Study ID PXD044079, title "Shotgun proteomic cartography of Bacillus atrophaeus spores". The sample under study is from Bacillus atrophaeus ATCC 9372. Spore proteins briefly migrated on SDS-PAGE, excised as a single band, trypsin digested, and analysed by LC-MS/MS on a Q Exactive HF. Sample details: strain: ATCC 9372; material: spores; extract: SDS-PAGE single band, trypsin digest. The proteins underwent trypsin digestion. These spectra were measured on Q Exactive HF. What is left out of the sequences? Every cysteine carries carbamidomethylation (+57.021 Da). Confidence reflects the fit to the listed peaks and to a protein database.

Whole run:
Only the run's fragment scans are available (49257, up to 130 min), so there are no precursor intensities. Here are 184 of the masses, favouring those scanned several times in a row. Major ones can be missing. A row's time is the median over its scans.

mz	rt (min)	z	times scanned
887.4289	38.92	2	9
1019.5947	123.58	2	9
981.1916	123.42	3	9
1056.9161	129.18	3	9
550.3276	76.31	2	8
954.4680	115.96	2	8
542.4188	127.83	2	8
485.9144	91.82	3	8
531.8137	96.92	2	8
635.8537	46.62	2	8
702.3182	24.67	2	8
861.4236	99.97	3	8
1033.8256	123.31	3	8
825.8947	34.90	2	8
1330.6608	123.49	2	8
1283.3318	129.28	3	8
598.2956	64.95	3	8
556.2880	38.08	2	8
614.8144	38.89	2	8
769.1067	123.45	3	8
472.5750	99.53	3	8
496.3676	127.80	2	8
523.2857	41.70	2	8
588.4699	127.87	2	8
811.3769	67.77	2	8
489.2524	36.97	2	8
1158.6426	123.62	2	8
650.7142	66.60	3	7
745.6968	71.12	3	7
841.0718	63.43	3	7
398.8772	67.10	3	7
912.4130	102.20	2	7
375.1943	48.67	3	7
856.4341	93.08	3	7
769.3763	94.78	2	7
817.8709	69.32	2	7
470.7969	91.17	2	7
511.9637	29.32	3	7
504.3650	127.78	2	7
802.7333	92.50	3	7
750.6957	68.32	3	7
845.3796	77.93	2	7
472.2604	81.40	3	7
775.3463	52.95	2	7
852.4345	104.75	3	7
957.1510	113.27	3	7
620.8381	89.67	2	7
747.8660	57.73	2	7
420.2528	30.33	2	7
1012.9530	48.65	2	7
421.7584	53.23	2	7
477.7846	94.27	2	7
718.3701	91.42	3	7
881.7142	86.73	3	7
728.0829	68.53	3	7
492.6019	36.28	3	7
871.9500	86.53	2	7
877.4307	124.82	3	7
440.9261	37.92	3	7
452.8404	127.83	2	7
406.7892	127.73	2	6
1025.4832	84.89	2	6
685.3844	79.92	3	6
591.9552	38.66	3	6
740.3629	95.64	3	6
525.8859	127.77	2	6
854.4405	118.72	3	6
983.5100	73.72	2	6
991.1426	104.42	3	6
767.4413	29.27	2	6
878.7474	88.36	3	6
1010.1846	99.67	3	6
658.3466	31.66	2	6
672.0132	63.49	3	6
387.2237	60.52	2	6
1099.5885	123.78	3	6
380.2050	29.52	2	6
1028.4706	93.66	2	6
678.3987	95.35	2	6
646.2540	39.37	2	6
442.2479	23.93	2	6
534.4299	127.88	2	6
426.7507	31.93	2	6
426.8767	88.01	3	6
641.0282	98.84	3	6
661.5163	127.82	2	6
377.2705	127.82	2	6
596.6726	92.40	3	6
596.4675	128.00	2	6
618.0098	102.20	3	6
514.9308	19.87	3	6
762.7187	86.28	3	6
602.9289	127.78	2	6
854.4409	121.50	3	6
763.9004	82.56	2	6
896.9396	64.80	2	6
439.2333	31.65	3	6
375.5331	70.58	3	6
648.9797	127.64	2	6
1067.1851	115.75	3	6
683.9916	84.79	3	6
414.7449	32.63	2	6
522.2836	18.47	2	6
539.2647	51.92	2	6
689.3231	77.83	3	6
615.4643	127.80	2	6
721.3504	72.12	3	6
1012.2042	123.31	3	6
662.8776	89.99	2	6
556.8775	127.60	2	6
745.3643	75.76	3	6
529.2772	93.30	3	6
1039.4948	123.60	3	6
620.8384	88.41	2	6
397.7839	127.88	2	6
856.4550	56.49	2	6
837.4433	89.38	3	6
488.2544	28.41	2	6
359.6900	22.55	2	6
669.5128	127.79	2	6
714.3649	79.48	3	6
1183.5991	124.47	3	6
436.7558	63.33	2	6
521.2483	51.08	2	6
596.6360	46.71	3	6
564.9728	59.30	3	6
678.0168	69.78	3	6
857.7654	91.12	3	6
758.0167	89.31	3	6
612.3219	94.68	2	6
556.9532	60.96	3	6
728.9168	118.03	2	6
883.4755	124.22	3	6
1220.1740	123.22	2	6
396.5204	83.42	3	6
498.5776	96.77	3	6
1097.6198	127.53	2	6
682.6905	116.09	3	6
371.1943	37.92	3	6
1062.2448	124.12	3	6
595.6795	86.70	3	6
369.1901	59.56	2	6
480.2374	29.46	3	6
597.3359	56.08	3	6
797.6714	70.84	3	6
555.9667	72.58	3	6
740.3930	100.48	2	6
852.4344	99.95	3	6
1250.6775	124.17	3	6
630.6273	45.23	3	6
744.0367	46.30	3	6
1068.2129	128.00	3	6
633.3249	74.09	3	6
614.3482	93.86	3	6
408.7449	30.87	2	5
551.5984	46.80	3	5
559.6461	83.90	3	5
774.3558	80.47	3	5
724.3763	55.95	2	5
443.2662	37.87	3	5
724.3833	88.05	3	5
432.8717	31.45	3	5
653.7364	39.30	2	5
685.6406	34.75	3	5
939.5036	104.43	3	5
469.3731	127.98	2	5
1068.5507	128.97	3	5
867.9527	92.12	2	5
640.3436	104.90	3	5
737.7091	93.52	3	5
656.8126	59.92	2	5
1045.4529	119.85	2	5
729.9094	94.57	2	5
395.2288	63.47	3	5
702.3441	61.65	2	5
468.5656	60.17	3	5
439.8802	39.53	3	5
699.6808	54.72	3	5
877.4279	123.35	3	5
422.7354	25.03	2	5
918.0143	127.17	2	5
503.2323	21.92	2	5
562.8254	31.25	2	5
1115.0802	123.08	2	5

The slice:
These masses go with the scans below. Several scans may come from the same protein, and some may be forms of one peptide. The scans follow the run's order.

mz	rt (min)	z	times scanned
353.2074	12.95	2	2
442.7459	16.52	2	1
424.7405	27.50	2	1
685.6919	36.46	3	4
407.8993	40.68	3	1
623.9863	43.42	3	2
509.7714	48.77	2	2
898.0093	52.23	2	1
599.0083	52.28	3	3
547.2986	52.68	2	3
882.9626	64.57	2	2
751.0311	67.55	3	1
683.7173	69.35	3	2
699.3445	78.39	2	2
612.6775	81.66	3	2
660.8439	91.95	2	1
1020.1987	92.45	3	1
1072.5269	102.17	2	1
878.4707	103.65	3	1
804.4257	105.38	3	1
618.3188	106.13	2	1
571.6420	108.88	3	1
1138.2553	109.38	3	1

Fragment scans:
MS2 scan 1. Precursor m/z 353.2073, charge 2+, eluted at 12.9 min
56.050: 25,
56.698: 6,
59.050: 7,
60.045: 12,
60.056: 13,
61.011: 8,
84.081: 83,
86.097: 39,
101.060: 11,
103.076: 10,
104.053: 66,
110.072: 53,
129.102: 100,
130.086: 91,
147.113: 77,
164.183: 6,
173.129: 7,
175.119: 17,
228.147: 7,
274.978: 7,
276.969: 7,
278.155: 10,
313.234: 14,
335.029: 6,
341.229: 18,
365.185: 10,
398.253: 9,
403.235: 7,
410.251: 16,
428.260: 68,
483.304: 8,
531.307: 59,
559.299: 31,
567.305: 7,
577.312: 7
Matches: unassigned

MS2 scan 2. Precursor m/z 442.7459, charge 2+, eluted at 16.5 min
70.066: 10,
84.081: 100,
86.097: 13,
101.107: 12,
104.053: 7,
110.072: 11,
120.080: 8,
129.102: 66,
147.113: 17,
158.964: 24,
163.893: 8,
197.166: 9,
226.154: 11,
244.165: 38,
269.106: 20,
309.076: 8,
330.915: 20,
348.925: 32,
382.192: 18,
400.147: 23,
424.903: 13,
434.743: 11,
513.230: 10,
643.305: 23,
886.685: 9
Matches:
  KIMHMPK: fairly confident, 95%
Identified fragments:
* 84.081 = imm(K-NH3)
* 129.102 = y1-H2O
* 244.165 = y2
* 400.147 = internal MHM
* 643.305 = y5
* 382.192 = internal IMH
* 147.113 = y1
* 86.097 = imm(L/I)
* 101.107 = a1
* 110.072 = imm(H)
* 226.154 = y2-H2O
* 70.066 = imm(P)
* 513.230 = internal IMHM
* 104.053 = imm(M)

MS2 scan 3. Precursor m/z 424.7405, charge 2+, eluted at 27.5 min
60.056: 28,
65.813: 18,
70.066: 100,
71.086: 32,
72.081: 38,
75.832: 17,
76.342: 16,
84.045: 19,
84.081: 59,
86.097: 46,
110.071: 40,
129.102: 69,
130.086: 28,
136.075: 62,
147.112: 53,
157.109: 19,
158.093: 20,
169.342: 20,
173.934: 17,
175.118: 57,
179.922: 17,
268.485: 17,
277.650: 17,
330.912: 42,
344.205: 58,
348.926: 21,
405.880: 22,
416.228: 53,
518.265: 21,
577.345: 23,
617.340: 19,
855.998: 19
Matches:
  RDVFVGR: confident, 98%
Identified fragments:
* 175.118 = y1
* 416.228 = parent-NH3²⁺
* 72.081 = imm(V)
* 577.345 = y5
* 518.265 = b4
* 158.093 = y1-NH3
* 157.109 = y1-H2O
* 617.340 = b5

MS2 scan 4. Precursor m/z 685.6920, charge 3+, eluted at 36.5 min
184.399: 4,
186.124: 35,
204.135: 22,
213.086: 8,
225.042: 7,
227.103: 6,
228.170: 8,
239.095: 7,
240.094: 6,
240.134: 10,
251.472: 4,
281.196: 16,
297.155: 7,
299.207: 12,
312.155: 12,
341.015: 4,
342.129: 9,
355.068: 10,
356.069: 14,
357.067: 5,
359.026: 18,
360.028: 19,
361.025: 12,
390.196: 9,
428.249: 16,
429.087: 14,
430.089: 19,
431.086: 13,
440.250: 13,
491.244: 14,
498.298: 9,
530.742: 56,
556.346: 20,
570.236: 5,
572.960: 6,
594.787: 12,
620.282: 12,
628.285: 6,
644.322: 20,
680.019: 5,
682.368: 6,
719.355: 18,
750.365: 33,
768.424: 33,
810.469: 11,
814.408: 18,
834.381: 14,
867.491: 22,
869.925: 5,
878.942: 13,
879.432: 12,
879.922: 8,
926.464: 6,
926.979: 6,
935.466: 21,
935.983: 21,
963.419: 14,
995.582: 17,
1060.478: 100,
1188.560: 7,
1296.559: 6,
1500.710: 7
Matches:
  GKLEKPDVKPEDVETGEGK: confident, 99%
Identified fragments:
* 1060.478 = y10
* 530.742 = y10²⁺
* 186.124 = b2
* 750.365 = y14²⁺
* 768.424 = b7
* 204.135 = y2
* 867.491 = b8
* 935.466 = y17²⁺
* 644.322 = y12²⁺
* 556.346 = b5
* 814.408 = y15²⁺
* 719.355 = y7
* 995.582 = b9
* 281.196 = b3-H2O
* 428.249 = b4
* 491.244 = y5
* 963.419 = y9
* 834.381 = y8
* 440.250 = internal KPDV
* 878.942 = y16²⁺
* 312.155 = internal PDV
* 594.787 = y11²⁺
* 620.282 = y6
* 299.207 = b3
* 342.129 = internal PED
* 390.196 = y4
* 498.298 = b9²⁺
* 213.086 = internal PD
* 228.170 = internal VK
* 1188.560 = y11
* 926.464 = b17²⁺
* 227.103 = internal PE
* 570.236 = internal PEDVE
* 869.925 = y16-H2O²⁺
* 680.019 = parent-NH3³⁺

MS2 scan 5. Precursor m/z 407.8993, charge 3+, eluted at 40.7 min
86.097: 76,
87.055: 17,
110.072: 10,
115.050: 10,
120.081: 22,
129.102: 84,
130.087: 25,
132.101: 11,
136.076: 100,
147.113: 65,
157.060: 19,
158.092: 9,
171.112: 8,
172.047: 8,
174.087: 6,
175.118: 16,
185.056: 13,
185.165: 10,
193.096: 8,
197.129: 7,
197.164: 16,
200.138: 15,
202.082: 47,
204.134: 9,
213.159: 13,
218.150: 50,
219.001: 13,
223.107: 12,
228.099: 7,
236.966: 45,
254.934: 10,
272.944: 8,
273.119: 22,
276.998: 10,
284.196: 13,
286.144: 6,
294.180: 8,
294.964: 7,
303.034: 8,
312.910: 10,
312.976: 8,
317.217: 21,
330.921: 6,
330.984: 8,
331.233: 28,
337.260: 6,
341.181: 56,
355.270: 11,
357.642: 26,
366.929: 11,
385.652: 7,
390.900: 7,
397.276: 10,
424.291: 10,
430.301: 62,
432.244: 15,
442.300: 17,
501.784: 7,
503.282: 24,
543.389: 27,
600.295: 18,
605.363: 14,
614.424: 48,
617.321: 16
Matches:
  KIISYNADVAK: confident, 99%
Identified fragments:
* 136.076 = imm(Y)
* 129.102 = y1-H2O
* 86.097 = imm(L/I)
* 147.113 = y1
* 218.150 = y2
* 130.087 = y1-NH3
* 503.282 = y5
* 317.217 = y3
* 600.295 = y6-NH3
* 87.055 = imm(N)
* 442.300 = b4
* 617.321 = y6
* 432.244 = y4
* 200.138 = y2-H2O
* 605.363 = b5
* 355.270 = b3
* 424.291 = b4-H2O
* 294.180 = b5-H2O²⁺
* 337.260 = b3-H2O

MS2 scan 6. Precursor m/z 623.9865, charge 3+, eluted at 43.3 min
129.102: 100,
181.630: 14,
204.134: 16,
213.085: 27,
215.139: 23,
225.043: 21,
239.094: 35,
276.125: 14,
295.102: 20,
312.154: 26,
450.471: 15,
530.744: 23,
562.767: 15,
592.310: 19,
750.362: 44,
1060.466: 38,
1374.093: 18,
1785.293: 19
Relative to scan 4, this peptide measures about 185.12 Da lighter. Shared peaks include scan 4's y2, y10, y10²⁺ and y14²⁺.
Matches:
  LEKPDVKPEDVETGEGK: tentative, 60%
  none of these: tentative, 40%
Identified fragments:
* 129.102 = y1-H2O
* 750.362 = y14²⁺
* 1060.466 = y10
* 312.154 = internal PDV
* 530.744 = y10²⁺
* 215.139 = a2
* 204.134 = y2

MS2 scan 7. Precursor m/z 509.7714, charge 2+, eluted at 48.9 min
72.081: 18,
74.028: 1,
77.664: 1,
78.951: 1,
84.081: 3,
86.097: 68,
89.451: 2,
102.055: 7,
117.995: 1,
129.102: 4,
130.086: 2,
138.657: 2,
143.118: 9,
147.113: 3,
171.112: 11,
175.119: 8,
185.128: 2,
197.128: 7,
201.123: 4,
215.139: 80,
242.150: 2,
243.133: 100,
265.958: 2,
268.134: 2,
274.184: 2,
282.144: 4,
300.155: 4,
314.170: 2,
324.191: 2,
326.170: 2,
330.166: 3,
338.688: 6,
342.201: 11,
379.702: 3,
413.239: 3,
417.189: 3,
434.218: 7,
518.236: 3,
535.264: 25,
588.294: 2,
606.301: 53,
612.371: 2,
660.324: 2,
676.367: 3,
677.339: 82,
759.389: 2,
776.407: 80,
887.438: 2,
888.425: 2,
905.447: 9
Matches:
  LEVAATCVR: confident, 99%
Identified fragments:
* 243.133 = b2
* 677.339 = y6
* 215.139 = a2
* 776.407 = y7
* 86.097 = imm(L/I)
* 606.301 = y5
* 535.264 = y4
* 72.081 = imm(V)
* 171.112 = internal VA
* 342.201 = b3
* 143.118 = internal VA-CO
* 905.447 = y8
* 175.119 = y1
* 102.055 = imm(E)
* 434.218 = y3
* 300.155 = internal EVA
* 282.144 = internal EVA-H2O
* 330.166 = y6-H2O²⁺
* 413.239 = b4
* 518.236 = y4-NH3
* 379.702 = y7-H2O²⁺
* 417.189 = y3-NH3
* 588.294 = y5-H2O
* 242.150 = internal VAA
* 274.184 = y2
* 268.134 = y4²⁺
* 324.191 = b3-H2O
* 887.438 = y8-H2O
* 888.425 = y8-NH3

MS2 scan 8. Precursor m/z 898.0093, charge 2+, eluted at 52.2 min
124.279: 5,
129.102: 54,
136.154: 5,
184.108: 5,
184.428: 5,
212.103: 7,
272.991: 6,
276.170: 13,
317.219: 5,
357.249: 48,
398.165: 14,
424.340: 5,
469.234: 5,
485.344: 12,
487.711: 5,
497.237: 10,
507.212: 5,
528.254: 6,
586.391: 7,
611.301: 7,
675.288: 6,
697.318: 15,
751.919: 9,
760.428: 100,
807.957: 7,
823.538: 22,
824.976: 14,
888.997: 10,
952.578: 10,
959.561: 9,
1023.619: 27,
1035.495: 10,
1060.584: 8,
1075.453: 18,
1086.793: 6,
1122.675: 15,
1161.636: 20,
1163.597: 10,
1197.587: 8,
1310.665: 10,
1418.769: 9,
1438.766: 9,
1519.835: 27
Matches:
  FKPNGEVAEGPAIKPLK: confident, 99%
Identified fragments:
* 760.428 = y15²⁺
* 129.102 = y1-H2O
* 357.249 = y3
* 1023.619 = y10
* 1519.835 = y15
* 823.538 = y8
* 1122.675 = y11
* 398.165 = internal PNGE
* 276.170 = b2
* 485.344 = y4
* 952.578 = y9
* 497.237 = internal PNGEV
* 888.997 = parent-H2O²⁺
* 1310.665 = b13
* 1438.766 = b14
* 751.919 = y15-NH3²⁺
* 1197.587 = b12
* 212.103 = internal PN
* 184.108 = internal PN-CO
Probable co-eluting peptide: HGYAVM[+15.9949]QNGTPVGTVTTGTQSPTLKK (3+, m/z 897.12): b5 528.254, y5 586.391, b6 675.288, b10 1075.453

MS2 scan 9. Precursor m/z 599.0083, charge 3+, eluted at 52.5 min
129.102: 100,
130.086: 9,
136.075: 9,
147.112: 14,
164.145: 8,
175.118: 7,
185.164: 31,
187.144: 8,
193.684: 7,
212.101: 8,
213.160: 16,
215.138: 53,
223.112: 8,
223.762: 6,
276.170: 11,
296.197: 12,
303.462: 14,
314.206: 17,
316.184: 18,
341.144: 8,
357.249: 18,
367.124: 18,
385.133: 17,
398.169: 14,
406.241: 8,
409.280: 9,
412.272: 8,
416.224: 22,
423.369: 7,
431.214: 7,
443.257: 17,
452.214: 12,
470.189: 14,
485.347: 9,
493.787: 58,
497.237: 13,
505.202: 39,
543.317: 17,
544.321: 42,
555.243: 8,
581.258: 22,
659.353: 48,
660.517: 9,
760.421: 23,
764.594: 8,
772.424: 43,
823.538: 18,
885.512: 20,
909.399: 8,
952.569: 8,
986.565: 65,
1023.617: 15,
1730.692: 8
Same neutral mass as scan 8, in a different charge state and at about the same time. Recurring here: that scan's b2, y3, y4, y8, y10 and y15²⁺.
Matches:
  FKPNGEVAEGPAIKPLK: fairly confident, 90%
Identified fragments:
* 129.102 = y1-H2O
* 760.421 = y15²⁺
* 357.249 = y3
* 823.538 = y8
* 1023.617 = y10
* 147.112 = y1
* 276.170 = b2
* 485.347 = y4
* 130.086 = y1-NH3
* 412.272 = y8²⁺
Probable co-eluting peptide: IVTLLDKPSGR (2+, m/z 599.86): y1 175.118, b2 213.160, b3 314.206, y4 416.224, y5 544.321, y7 772.424, y8 885.512, y9 986.565

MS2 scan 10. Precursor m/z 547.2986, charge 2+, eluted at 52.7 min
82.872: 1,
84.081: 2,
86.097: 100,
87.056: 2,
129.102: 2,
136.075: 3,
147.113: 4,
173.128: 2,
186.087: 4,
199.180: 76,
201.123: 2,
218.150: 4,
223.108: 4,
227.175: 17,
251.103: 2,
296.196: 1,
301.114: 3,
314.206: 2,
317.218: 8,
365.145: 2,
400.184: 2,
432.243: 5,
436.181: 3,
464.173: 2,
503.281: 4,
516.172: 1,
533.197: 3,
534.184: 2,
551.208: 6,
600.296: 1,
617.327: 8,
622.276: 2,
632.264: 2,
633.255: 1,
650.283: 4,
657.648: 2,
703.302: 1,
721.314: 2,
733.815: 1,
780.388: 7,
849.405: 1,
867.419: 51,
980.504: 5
Relative to scan 5, this peptide measures about 128.09 Da lighter. Shared peaks include that scan's y1, y2, y3, y4, y5 and y6. Moved by the same mass: that scan's b3 to 227.175 (b2 here), b4 to 314.206 (b3 here).
Matches:
  IISYNADVAK: confident, 99%
Identified fragments:
* 86.097 = imm(L/I)
* 199.180 = a2
* 867.419 = y8
* 227.175 = b2
* 317.218 = y3
* 617.327 = y6
* 780.388 = y7
* 980.504 = y9
* 432.243 = y4
* 218.150 = y2
* 223.108 = internal SY-CO
* 186.087 = internal NA
* 147.113 = y1
* 503.281 = y5
* 436.181 = internal SYNA
* 301.114 = internal NAD
* 136.075 = imm(Y)
* 129.102 = y1-H2O
* 201.123 = y2-NH3
* 251.103 = internal SY
* 365.145 = internal SYN
* 314.206 = b3
* 400.184 = internal NADV
* 84.081 = imm(K-NH3)
* 87.056 = imm(N)
* 600.296 = y6-NH3
* 296.196 = b3-H2O
* 849.405 = y8-H2O

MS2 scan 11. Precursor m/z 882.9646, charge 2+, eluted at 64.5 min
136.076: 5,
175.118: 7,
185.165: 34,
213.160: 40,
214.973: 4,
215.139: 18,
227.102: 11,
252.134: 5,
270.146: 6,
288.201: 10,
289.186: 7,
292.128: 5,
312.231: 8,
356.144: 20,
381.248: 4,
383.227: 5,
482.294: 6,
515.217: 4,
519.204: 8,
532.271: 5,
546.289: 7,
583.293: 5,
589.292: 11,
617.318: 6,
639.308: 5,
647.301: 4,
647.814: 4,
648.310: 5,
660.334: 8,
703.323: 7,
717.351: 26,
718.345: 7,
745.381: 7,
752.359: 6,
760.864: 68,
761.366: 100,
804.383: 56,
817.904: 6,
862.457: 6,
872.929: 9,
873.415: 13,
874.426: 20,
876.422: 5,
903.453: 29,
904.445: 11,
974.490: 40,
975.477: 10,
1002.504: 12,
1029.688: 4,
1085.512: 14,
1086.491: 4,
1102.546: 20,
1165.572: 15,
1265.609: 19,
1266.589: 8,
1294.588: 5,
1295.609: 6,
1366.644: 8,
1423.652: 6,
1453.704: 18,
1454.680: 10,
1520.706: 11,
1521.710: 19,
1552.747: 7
Matches:
  VIVSTYQAVSGAGNEAAK: confident, 99%
Identified fragments:
* 804.383 = y9
* 213.160 = b2
* 974.490 = y11
* 185.165 = a2
* 903.453 = y10
* 717.351 = y8
* 1102.546 = y12
* 1265.609 = y13
* 1453.704 = y15
* 1085.512 = y12-NH3
* 589.292 = y6
* 660.334 = y7
* 1366.644 = y14
* 312.231 = b3
* 718.345 = y15-H2O²⁺
* 1552.747 = y16
* 289.186 = y3
* 862.457 = b8
* 482.294 = b5-H2O
* 532.271 = y5
* 136.076 = imm(Y)
* 292.128 = internal YQ
* 381.248 = b4-H2O

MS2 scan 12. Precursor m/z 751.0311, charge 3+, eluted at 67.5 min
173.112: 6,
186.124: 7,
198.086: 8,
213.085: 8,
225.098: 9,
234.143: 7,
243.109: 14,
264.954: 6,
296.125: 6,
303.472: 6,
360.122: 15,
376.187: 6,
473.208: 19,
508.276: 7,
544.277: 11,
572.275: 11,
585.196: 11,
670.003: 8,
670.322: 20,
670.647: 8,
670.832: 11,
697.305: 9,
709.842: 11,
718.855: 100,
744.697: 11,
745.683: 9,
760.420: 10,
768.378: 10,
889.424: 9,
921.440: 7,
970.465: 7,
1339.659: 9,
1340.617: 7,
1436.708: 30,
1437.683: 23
Matches: none found

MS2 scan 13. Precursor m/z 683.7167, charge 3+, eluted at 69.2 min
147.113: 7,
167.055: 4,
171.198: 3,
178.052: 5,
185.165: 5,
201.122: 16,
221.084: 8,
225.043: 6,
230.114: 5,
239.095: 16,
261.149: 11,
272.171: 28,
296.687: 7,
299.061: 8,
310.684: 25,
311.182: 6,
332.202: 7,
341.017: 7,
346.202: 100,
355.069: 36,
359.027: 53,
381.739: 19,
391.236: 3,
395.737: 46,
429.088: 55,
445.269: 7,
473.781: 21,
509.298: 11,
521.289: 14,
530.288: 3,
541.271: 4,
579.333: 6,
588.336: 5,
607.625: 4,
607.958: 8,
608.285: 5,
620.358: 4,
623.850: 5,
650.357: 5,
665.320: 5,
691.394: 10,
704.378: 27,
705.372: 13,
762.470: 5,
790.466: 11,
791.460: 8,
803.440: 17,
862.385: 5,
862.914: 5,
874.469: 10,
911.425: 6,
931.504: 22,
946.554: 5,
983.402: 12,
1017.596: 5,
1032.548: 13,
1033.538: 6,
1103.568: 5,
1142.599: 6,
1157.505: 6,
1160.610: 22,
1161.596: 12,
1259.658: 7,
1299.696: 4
Matches:
  GRGLHVAVVGATGAVGQQMLK: confident, 99%
Identified fragments:
* 346.202 = b7²⁺
* 395.737 = b8²⁺
* 704.378 = y6
* 310.684 = b6²⁺
* 931.504 = y9
* 1160.610 = y12
* 473.781 = b10²⁺
* 803.440 = y7
* 521.289 = b5
* 1032.548 = y10
* 509.298 = b11²⁺
* 790.466 = b8
* 261.149 = b5²⁺
* 691.394 = b7
* 874.469 = y8
* 147.113 = y1
* 445.269 = b9²⁺
* 1259.658 = y13
* 579.333 = b13-H2O²⁺
* 1142.599 = y12-H2O
* 623.850 = b14²⁺
* 230.114 = internal GAT
* 1017.596 = b11
* 762.470 = a8
* 588.336 = b13²⁺
* 1103.568 = y11
* 946.554 = b10
* 620.358 = b6
* 391.236 = y3

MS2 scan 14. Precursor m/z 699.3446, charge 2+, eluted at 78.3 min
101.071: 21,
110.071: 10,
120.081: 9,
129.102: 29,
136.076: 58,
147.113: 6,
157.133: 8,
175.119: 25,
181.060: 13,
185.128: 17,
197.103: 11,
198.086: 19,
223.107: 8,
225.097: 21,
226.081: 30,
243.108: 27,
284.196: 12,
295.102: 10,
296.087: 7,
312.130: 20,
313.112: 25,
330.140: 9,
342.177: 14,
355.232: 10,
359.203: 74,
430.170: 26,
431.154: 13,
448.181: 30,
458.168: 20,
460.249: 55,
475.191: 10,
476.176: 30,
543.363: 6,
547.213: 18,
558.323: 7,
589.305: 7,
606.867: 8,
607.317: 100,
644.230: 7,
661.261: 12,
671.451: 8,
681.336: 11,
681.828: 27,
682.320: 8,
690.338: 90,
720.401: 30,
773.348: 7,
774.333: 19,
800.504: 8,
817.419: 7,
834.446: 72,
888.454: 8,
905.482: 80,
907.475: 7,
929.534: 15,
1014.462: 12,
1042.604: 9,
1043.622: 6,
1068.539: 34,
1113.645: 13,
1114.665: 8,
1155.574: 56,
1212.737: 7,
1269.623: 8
Matches:
  QNSYANIFTPSR: confident, 99%
Identified fragments:
* 607.317 = y5
* 690.338 = parent-H2O²⁺
* 905.482 = y8
* 359.203 = y3
* 834.446 = y7
* 136.076 = imm(Y)
* 1155.574 = y10
* 460.249 = y4
* 1068.539 = y9
* 720.401 = y6
* 476.176 = b4-NH3
* 226.081 = b2-NH3
* 243.108 = b2
* 175.119 = y1
* 313.112 = b3-NH3
* 225.097 = b2-H2O
* 101.071 = a1
* 312.130 = b3-H2O
* 774.333 = b7-NH3
* 547.213 = b5-NH3
* 342.177 = y3-NH3
* 661.261 = b6-NH3
* 475.191 = b4-H2O
* 120.081 = imm(F)
* 330.140 = b3
* 888.454 = y8-NH3
* 1269.623 = y11
* 817.419 = y7-NH3
* 589.305 = y5-H2O
* 773.348 = b7-H2O

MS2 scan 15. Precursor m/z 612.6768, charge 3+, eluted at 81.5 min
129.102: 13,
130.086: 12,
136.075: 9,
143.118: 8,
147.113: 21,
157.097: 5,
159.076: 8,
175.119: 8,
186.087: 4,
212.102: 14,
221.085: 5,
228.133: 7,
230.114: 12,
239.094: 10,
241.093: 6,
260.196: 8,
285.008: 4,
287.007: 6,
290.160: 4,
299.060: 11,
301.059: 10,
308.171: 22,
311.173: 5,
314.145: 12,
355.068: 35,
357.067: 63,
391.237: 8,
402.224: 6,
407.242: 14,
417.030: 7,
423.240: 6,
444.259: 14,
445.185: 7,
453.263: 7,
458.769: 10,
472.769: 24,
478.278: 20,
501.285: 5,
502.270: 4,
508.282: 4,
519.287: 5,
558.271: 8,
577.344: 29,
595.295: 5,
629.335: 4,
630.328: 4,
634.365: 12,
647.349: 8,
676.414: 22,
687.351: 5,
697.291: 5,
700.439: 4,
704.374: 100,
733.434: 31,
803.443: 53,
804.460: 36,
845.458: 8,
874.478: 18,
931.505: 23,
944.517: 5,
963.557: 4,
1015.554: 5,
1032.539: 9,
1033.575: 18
Compared with scan 13, this peptide measures about 213.12 Da lighter. Shared peaks include that scan's y1, y3, y6, y7, y8, y9 and y10. Shifted by that mass: scan 13's b5 to 308.171 (b3 here), b6 to 407.242 (b4 here), b7 to 478.278 (b5 here), b8 to 577.344 (b6 here), b10 to 733.434 (b8 here).
Matches:
  GLHVAVVGATGAVGQQMLK: confident, 99%
Identified fragments:
* 704.374 = y6
* 803.443 = y7
* 804.460 = b9
* 733.434 = b8
* 577.344 = b6
* 472.769 = b11-H2O²⁺
* 931.505 = y9
* 676.414 = b7
* 308.171 = b3
* 147.113 = y1
* 478.278 = b5
* 874.478 = y8
* 1033.575 = b12
* 212.102 = internal GAT-H2O
* 407.242 = b4
* 444.259 = b10-H2O²⁺
* 129.102 = y1-H2O
* 130.086 = y1-NH3
* 314.145 = internal GQQ
* 230.114 = internal GAT
* 1032.539 = y10
* 391.237 = y3
* 159.076 = internal TG
* 845.458 = b18²⁺
* 647.349 = y5
* 260.196 = y2
* 143.118 = a2
* 445.185 = internal GQQM
* 228.133 = internal VGA
* 453.263 = b10²⁺
* 402.224 = y7²⁺
* 944.517 = b11-H2O
* 1015.554 = b12-H2O
* 687.351 = y6-NH3
* 501.285 = y4-H2O
* 157.097 = internal VG
* 519.287 = y4
* 186.087 = internal GQ
* 290.160 = b3-H2O
* 502.270 = y4-NH3
* 508.282 = b12-H2O²⁺
* 630.328 = y5-NH3

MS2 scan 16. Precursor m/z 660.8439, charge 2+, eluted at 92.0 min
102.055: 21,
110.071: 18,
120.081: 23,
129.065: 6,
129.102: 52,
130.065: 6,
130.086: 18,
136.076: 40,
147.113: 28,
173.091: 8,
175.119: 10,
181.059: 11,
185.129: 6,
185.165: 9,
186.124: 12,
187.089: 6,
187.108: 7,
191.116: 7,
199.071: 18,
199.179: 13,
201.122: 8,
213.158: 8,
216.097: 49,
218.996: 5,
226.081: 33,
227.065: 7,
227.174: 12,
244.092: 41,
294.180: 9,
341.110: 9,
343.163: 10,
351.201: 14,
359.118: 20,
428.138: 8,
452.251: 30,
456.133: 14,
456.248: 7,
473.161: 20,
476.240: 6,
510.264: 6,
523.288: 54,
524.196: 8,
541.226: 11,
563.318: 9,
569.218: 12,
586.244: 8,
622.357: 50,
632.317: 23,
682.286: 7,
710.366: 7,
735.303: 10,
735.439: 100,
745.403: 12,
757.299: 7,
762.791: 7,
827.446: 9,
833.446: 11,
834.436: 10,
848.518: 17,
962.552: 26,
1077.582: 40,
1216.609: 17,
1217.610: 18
Matches:
  NEDNILVATGFK: confident, 99%
Identified fragments:
* 735.439 = y7
* 523.288 = y5
* 129.102 = y1-H2O
* 622.357 = y6
* 216.097 = a2
* 244.092 = b2
* 1077.582 = y10
* 226.081 = b2-H2O
* 452.251 = y4
* 147.113 = y1
* 962.552 = y9
* 120.081 = imm(F)
* 102.055 = imm(E)
* 359.118 = b3
* 473.161 = b4
* 130.086 = y1-NH3
* 848.518 = y8
* 351.201 = y3
* 456.133 = b4-NH3
* 199.179 = internal IL-CO
* 569.218 = b5-NH3
* 227.174 = internal IL
* 343.163 = internal DNI
* 294.180 = y2
* 341.110 = b3-H2O
* 185.165 = internal LV-CO
* 586.244 = b5
* 213.158 = internal LV
* 173.091 = internal AT
* 227.065 = b2-NH3

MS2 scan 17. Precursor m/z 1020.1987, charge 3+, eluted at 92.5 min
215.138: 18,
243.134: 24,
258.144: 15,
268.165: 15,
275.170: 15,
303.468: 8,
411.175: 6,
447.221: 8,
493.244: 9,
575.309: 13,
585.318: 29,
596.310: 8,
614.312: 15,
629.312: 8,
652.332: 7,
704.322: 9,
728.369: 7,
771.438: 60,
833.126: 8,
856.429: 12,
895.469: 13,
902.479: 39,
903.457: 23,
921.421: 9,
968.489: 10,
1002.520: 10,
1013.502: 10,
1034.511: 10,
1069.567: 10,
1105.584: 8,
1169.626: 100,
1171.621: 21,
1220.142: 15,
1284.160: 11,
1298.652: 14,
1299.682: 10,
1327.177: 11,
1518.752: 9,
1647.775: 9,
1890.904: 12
Matches:
  ELYSQTQAILNKEEIEPAVMPVKGDQK: fairly confident, 90%
Identified fragments:
* 1169.626 = y11
* 771.438 = y7
* 902.479 = y8
* 585.318 = y11²⁺
* 243.134 = b2
* 215.138 = a2
* 268.165 = internal PAV
* 275.170 = y2
* 258.144 = y2-NH3
* 1298.652 = y12
* 575.309 = y5
* 1327.177 = y24²⁺
* 1034.511 = b9
* 1069.567 = y19²⁺
* 1518.752 = b13
* 704.322 = b6-H2O
* 921.421 = b8
* 447.221 = y4

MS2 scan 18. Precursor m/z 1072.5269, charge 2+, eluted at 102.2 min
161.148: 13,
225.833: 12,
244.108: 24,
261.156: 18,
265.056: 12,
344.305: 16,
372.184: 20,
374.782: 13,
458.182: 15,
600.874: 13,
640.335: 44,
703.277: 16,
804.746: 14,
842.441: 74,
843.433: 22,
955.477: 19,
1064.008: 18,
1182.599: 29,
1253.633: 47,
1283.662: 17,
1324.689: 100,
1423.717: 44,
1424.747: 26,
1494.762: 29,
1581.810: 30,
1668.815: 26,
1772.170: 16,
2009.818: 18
Matches:
  WGMTSSAVAANILSDHIENK: fairly confident, 90%
Identified fragments:
* 1324.689 = y12
* 1253.633 = y11
* 640.335 = y5
* 1423.717 = y13
* 1581.810 = y15
* 1182.599 = y10
* 1494.762 = y14
* 1668.815 = y16
* 244.108 = b2
* 372.184 = y3-H2O
* 955.477 = y8
* 261.156 = y2
* 1064.008 = parent-NH3²⁺
* 703.277 = b7-H2O
* 458.182 = b4-H2O

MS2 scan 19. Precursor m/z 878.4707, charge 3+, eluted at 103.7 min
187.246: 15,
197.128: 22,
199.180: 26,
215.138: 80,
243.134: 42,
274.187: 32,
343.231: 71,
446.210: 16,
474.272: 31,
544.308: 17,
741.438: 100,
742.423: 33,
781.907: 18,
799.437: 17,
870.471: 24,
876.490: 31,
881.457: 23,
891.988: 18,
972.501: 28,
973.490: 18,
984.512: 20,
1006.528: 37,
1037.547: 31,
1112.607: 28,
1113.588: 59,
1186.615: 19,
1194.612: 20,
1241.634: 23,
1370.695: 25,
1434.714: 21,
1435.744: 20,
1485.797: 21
Matches:
  ELYSQTQAILNKEEIEPAVMPVK selected as M+3: leaning, 65%
  ELYSQTQAILN[+0.9840]KEEIEPAVMPVK selected as M+2: doubtful, 20%
  none of these: doubtful, 15%
Identified fragments for the first candidate:
* 741.438 = y7
* 215.138 = a2
* 343.231 = y3
* 243.134 = b2
* 474.272 = y4
* 1112.607 = y10
* 870.471 = y8
* 1241.634 = y11
* 197.128 = internal PV
* 1194.612 = y21²⁺

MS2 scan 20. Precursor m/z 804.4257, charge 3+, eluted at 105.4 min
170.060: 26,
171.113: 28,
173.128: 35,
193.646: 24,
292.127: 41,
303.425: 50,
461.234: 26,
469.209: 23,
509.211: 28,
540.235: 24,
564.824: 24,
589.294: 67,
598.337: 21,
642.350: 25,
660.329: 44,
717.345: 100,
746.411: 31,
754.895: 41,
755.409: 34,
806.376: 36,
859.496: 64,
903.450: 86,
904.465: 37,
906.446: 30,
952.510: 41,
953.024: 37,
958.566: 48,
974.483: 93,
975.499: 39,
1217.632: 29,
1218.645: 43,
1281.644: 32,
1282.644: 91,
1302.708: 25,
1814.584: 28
Against scan 11, the neutral mass is about 646.34 Da heavier. Shared peaks include that scan's y6, y7, y8, y10 and y11. Shifted by that mass: scan 11's b2 to 859.496 (b8 here), b3 to 958.566 (b9 here).
Matches:
  AYGLNKVIVSTYQAVSGAGNEAAK: fairly confident, 90%
Identified fragments:
* 717.345 = y8
* 974.483 = y11
* 903.450 = y10
* 589.294 = y6
* 859.496 = b8
* 958.566 = b9
* 660.329 = y7
* 292.127 = b3
* 754.895 = b14²⁺
* 746.411 = b7
* 171.113 = internal GL
* 564.824 = b11-H2O²⁺

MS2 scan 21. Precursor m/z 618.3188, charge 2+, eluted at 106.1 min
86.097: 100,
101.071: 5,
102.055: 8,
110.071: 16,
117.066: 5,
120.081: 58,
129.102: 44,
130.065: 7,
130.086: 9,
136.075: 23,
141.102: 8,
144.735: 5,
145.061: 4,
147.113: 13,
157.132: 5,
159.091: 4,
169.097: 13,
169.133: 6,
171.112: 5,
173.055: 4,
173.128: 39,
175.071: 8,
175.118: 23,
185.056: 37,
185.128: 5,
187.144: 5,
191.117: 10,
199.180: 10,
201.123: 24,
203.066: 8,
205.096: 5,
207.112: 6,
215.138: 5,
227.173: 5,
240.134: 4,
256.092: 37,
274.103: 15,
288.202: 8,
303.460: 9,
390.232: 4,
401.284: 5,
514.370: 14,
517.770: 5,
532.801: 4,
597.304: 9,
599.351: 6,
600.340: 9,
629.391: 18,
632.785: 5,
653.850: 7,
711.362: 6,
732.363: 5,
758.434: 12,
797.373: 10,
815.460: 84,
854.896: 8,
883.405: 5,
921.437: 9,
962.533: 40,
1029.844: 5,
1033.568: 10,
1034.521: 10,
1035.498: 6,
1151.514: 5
Matches:
  DSAFGEDIILR: confident, 99%
Identified fragments:
* 86.097 = imm(L/I)
* 815.460 = y7
* 120.081 = imm(F)
* 962.533 = y8
* 256.092 = b3-H2O
* 185.056 = b2-H2O
* 175.118 = y1
* 629.391 = y5
* 274.103 = b3
* 514.370 = y4
* 758.434 = y6
* 199.180 = internal II-CO
* 1033.568 = y9
* 288.202 = y2
* 175.071 = a2
* 102.055 = imm(E)
* 203.066 = b2
* 401.284 = y3
* 227.173 = internal II
* 205.096 = internal FG

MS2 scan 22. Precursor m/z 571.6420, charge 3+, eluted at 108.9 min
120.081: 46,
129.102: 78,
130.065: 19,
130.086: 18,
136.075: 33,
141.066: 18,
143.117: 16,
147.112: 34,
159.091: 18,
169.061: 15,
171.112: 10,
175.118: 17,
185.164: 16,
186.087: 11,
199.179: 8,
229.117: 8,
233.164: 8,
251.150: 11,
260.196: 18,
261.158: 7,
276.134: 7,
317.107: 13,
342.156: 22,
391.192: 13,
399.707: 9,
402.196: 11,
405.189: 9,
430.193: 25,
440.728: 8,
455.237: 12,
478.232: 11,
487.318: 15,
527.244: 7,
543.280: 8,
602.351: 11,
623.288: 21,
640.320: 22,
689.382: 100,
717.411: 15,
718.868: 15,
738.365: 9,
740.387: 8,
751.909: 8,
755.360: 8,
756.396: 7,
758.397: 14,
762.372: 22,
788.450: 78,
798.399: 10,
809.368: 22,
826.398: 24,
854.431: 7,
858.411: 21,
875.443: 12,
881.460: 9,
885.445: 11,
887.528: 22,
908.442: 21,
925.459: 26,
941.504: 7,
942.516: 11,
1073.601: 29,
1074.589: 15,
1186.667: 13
Matches:
  ANGFHLWVVSDNLLK: confident, 99%
Identified fragments:
* 689.382 = y6
* 788.450 = y7
* 129.102 = y1-H2O
* 120.081 = imm(F)
* 147.112 = y1
* 1073.601 = y9
* 925.459 = b8
* 430.193 = internal SDNL
* 826.398 = b7
* 640.320 = b6
* 342.156 = internal GFH
* 809.368 = b7-NH3
* 887.528 = y8
* 623.288 = b6-NH3
* 908.442 = b8-NH3
* 260.196 = y2
* 130.086 = y1-NH3
* 159.091 = imm(W)
* 169.061 = b2-NH3
* 487.318 = y4
* 317.107 = internal SDN
* 1186.667 = y10
* 455.237 = internal GFHL
* 186.087 = b2
* 602.351 = y5
* 251.150 = internal HL
* 798.399 = a7
* 405.189 = b7-NH3²⁺
* 527.244 = b5

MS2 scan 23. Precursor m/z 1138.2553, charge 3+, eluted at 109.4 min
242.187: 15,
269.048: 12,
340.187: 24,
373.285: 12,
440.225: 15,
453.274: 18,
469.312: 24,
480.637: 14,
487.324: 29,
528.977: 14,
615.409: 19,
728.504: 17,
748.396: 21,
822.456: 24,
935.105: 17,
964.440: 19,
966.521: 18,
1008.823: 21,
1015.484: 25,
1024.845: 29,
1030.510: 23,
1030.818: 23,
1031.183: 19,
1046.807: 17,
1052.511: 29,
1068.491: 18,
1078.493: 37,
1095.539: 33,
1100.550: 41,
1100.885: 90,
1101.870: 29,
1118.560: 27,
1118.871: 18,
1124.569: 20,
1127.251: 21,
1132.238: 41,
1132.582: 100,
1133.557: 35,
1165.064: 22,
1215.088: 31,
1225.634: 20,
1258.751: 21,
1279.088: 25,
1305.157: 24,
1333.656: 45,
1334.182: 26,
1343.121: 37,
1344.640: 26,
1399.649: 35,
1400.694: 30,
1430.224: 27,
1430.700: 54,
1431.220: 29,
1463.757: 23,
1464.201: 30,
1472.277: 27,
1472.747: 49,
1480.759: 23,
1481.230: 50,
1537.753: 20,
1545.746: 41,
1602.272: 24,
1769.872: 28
Matches:
  LPIETGHSESVYIEVDRDDATVEEIKNLLK: fairly confident, 90%
Identified fragments:
* 1132.582 = parent-NH3³⁺
* 1132.238 = parent-H2O³⁺
* 1078.493 = b19²⁺
* 1343.121 = b24²⁺
* 1399.649 = b25²⁺
* 487.324 = y4
* 1769.872 = b16
* 1430.224 = y25²⁺
* 822.456 = y14²⁺
* 340.187 = internal PIE
* 469.312 = y4-H2O
* 1480.759 = y26²⁺
* 1030.510 = y27³⁺
* 748.396 = b7
* 1537.753 = b14-H2O
* 615.409 = y5
* 453.274 = b4
* 728.504 = y6
* 242.187 = y2-H2O
* 373.285 = y3

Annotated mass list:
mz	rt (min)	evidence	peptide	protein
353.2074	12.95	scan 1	unassigned	-
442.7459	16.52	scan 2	KIMHMPK	asd
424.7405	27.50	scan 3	RDVFVGR	asd
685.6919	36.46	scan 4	GKLEKPDVKPEDVETGEGK	Rieske [2Fe-2S] oxygenase (A0ABM5LUR7)
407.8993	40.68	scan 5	KIISYNADVAK	Rieske [2Fe-2S] oxygenase (A0ABM5LUR7)
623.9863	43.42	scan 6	LEKPDVKPEDVETGEGK (uncertain)	Rieske [2Fe-2S] oxygenase (A0ABM5LUR7), if the peptide is right
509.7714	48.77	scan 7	LEVAATCVR	asd
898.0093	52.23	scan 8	FKPNGEVAEGPAIKPLK	Rieske [2Fe-2S] oxygenase (A0ABM5LUR7)
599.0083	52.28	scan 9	FKPNGEVAEGPAIKPLK	Rieske [2Fe-2S] oxygenase (A0ABM5LUR7)
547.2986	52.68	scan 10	IISYNADVAK	Rieske [2Fe-2S] oxygenase (A0ABM5LUR7)
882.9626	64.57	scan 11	VIVSTYQAVSGAGNEAAK	asd
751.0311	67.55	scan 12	unassigned	-
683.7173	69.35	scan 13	GRGLHVAVVGATGAVGQQMLK	asd
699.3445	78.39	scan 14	QNSYANIFTPSR	Rieske [2Fe-2S] oxygenase (A0ABM5LUR7)
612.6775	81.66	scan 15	GLHVAVVGATGAVGQQMLK	asd
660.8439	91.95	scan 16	NEDNILVATGFK	Rieske [2Fe-2S] oxygenase (A0ABM5LUR7)
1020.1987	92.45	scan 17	ELYSQTQAILNKEEIEPAVMPVKGDQK	asd
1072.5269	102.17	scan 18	WGMTSSAVAANILSDHIENK	Rieske [2Fe-2S] oxygenase (A0ABM5LUR7)
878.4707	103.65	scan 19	ELYSQTQAILNKEEIEPAVMPVK selected as M+3 (uncertain)	asd
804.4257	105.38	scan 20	AYGLNKVIVSTYQAVSGAGNEAAK	asd
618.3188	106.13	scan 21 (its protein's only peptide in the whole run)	DSAFGEDIILR	DUF4263 domain-containing protein (A0ABM5LSY5) (rests on one peptide)
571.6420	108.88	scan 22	ANGFHLWVVSDNLLK	asd
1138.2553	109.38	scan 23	LPIETGHSESVYIEVDRDDATVEEIKNLLK	asd

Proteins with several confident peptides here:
- Scans 2, 3, 7, 11, 13, 15, 17, 19, 20, 22 and 23: 11 peptides of Aspartate-semialdehyde dehydrogenase (asd, A0ABM5LWQ0). These scans cover residues 2-22, 145-195, 228-273, 299-305 and 313-327 of its 346 residues.
- Scans 4, 5, 8, 9, 10, 14, 16 and 18: 7 peptides of Rieske [2Fe-2S] oxygenase (BATR1942_02845, A0ABM5LUR7). These scans cover residues 352-363, 365-396, 405-415, 420-438 and 489-505 of its 510 residues. Scan 6 may belong here too.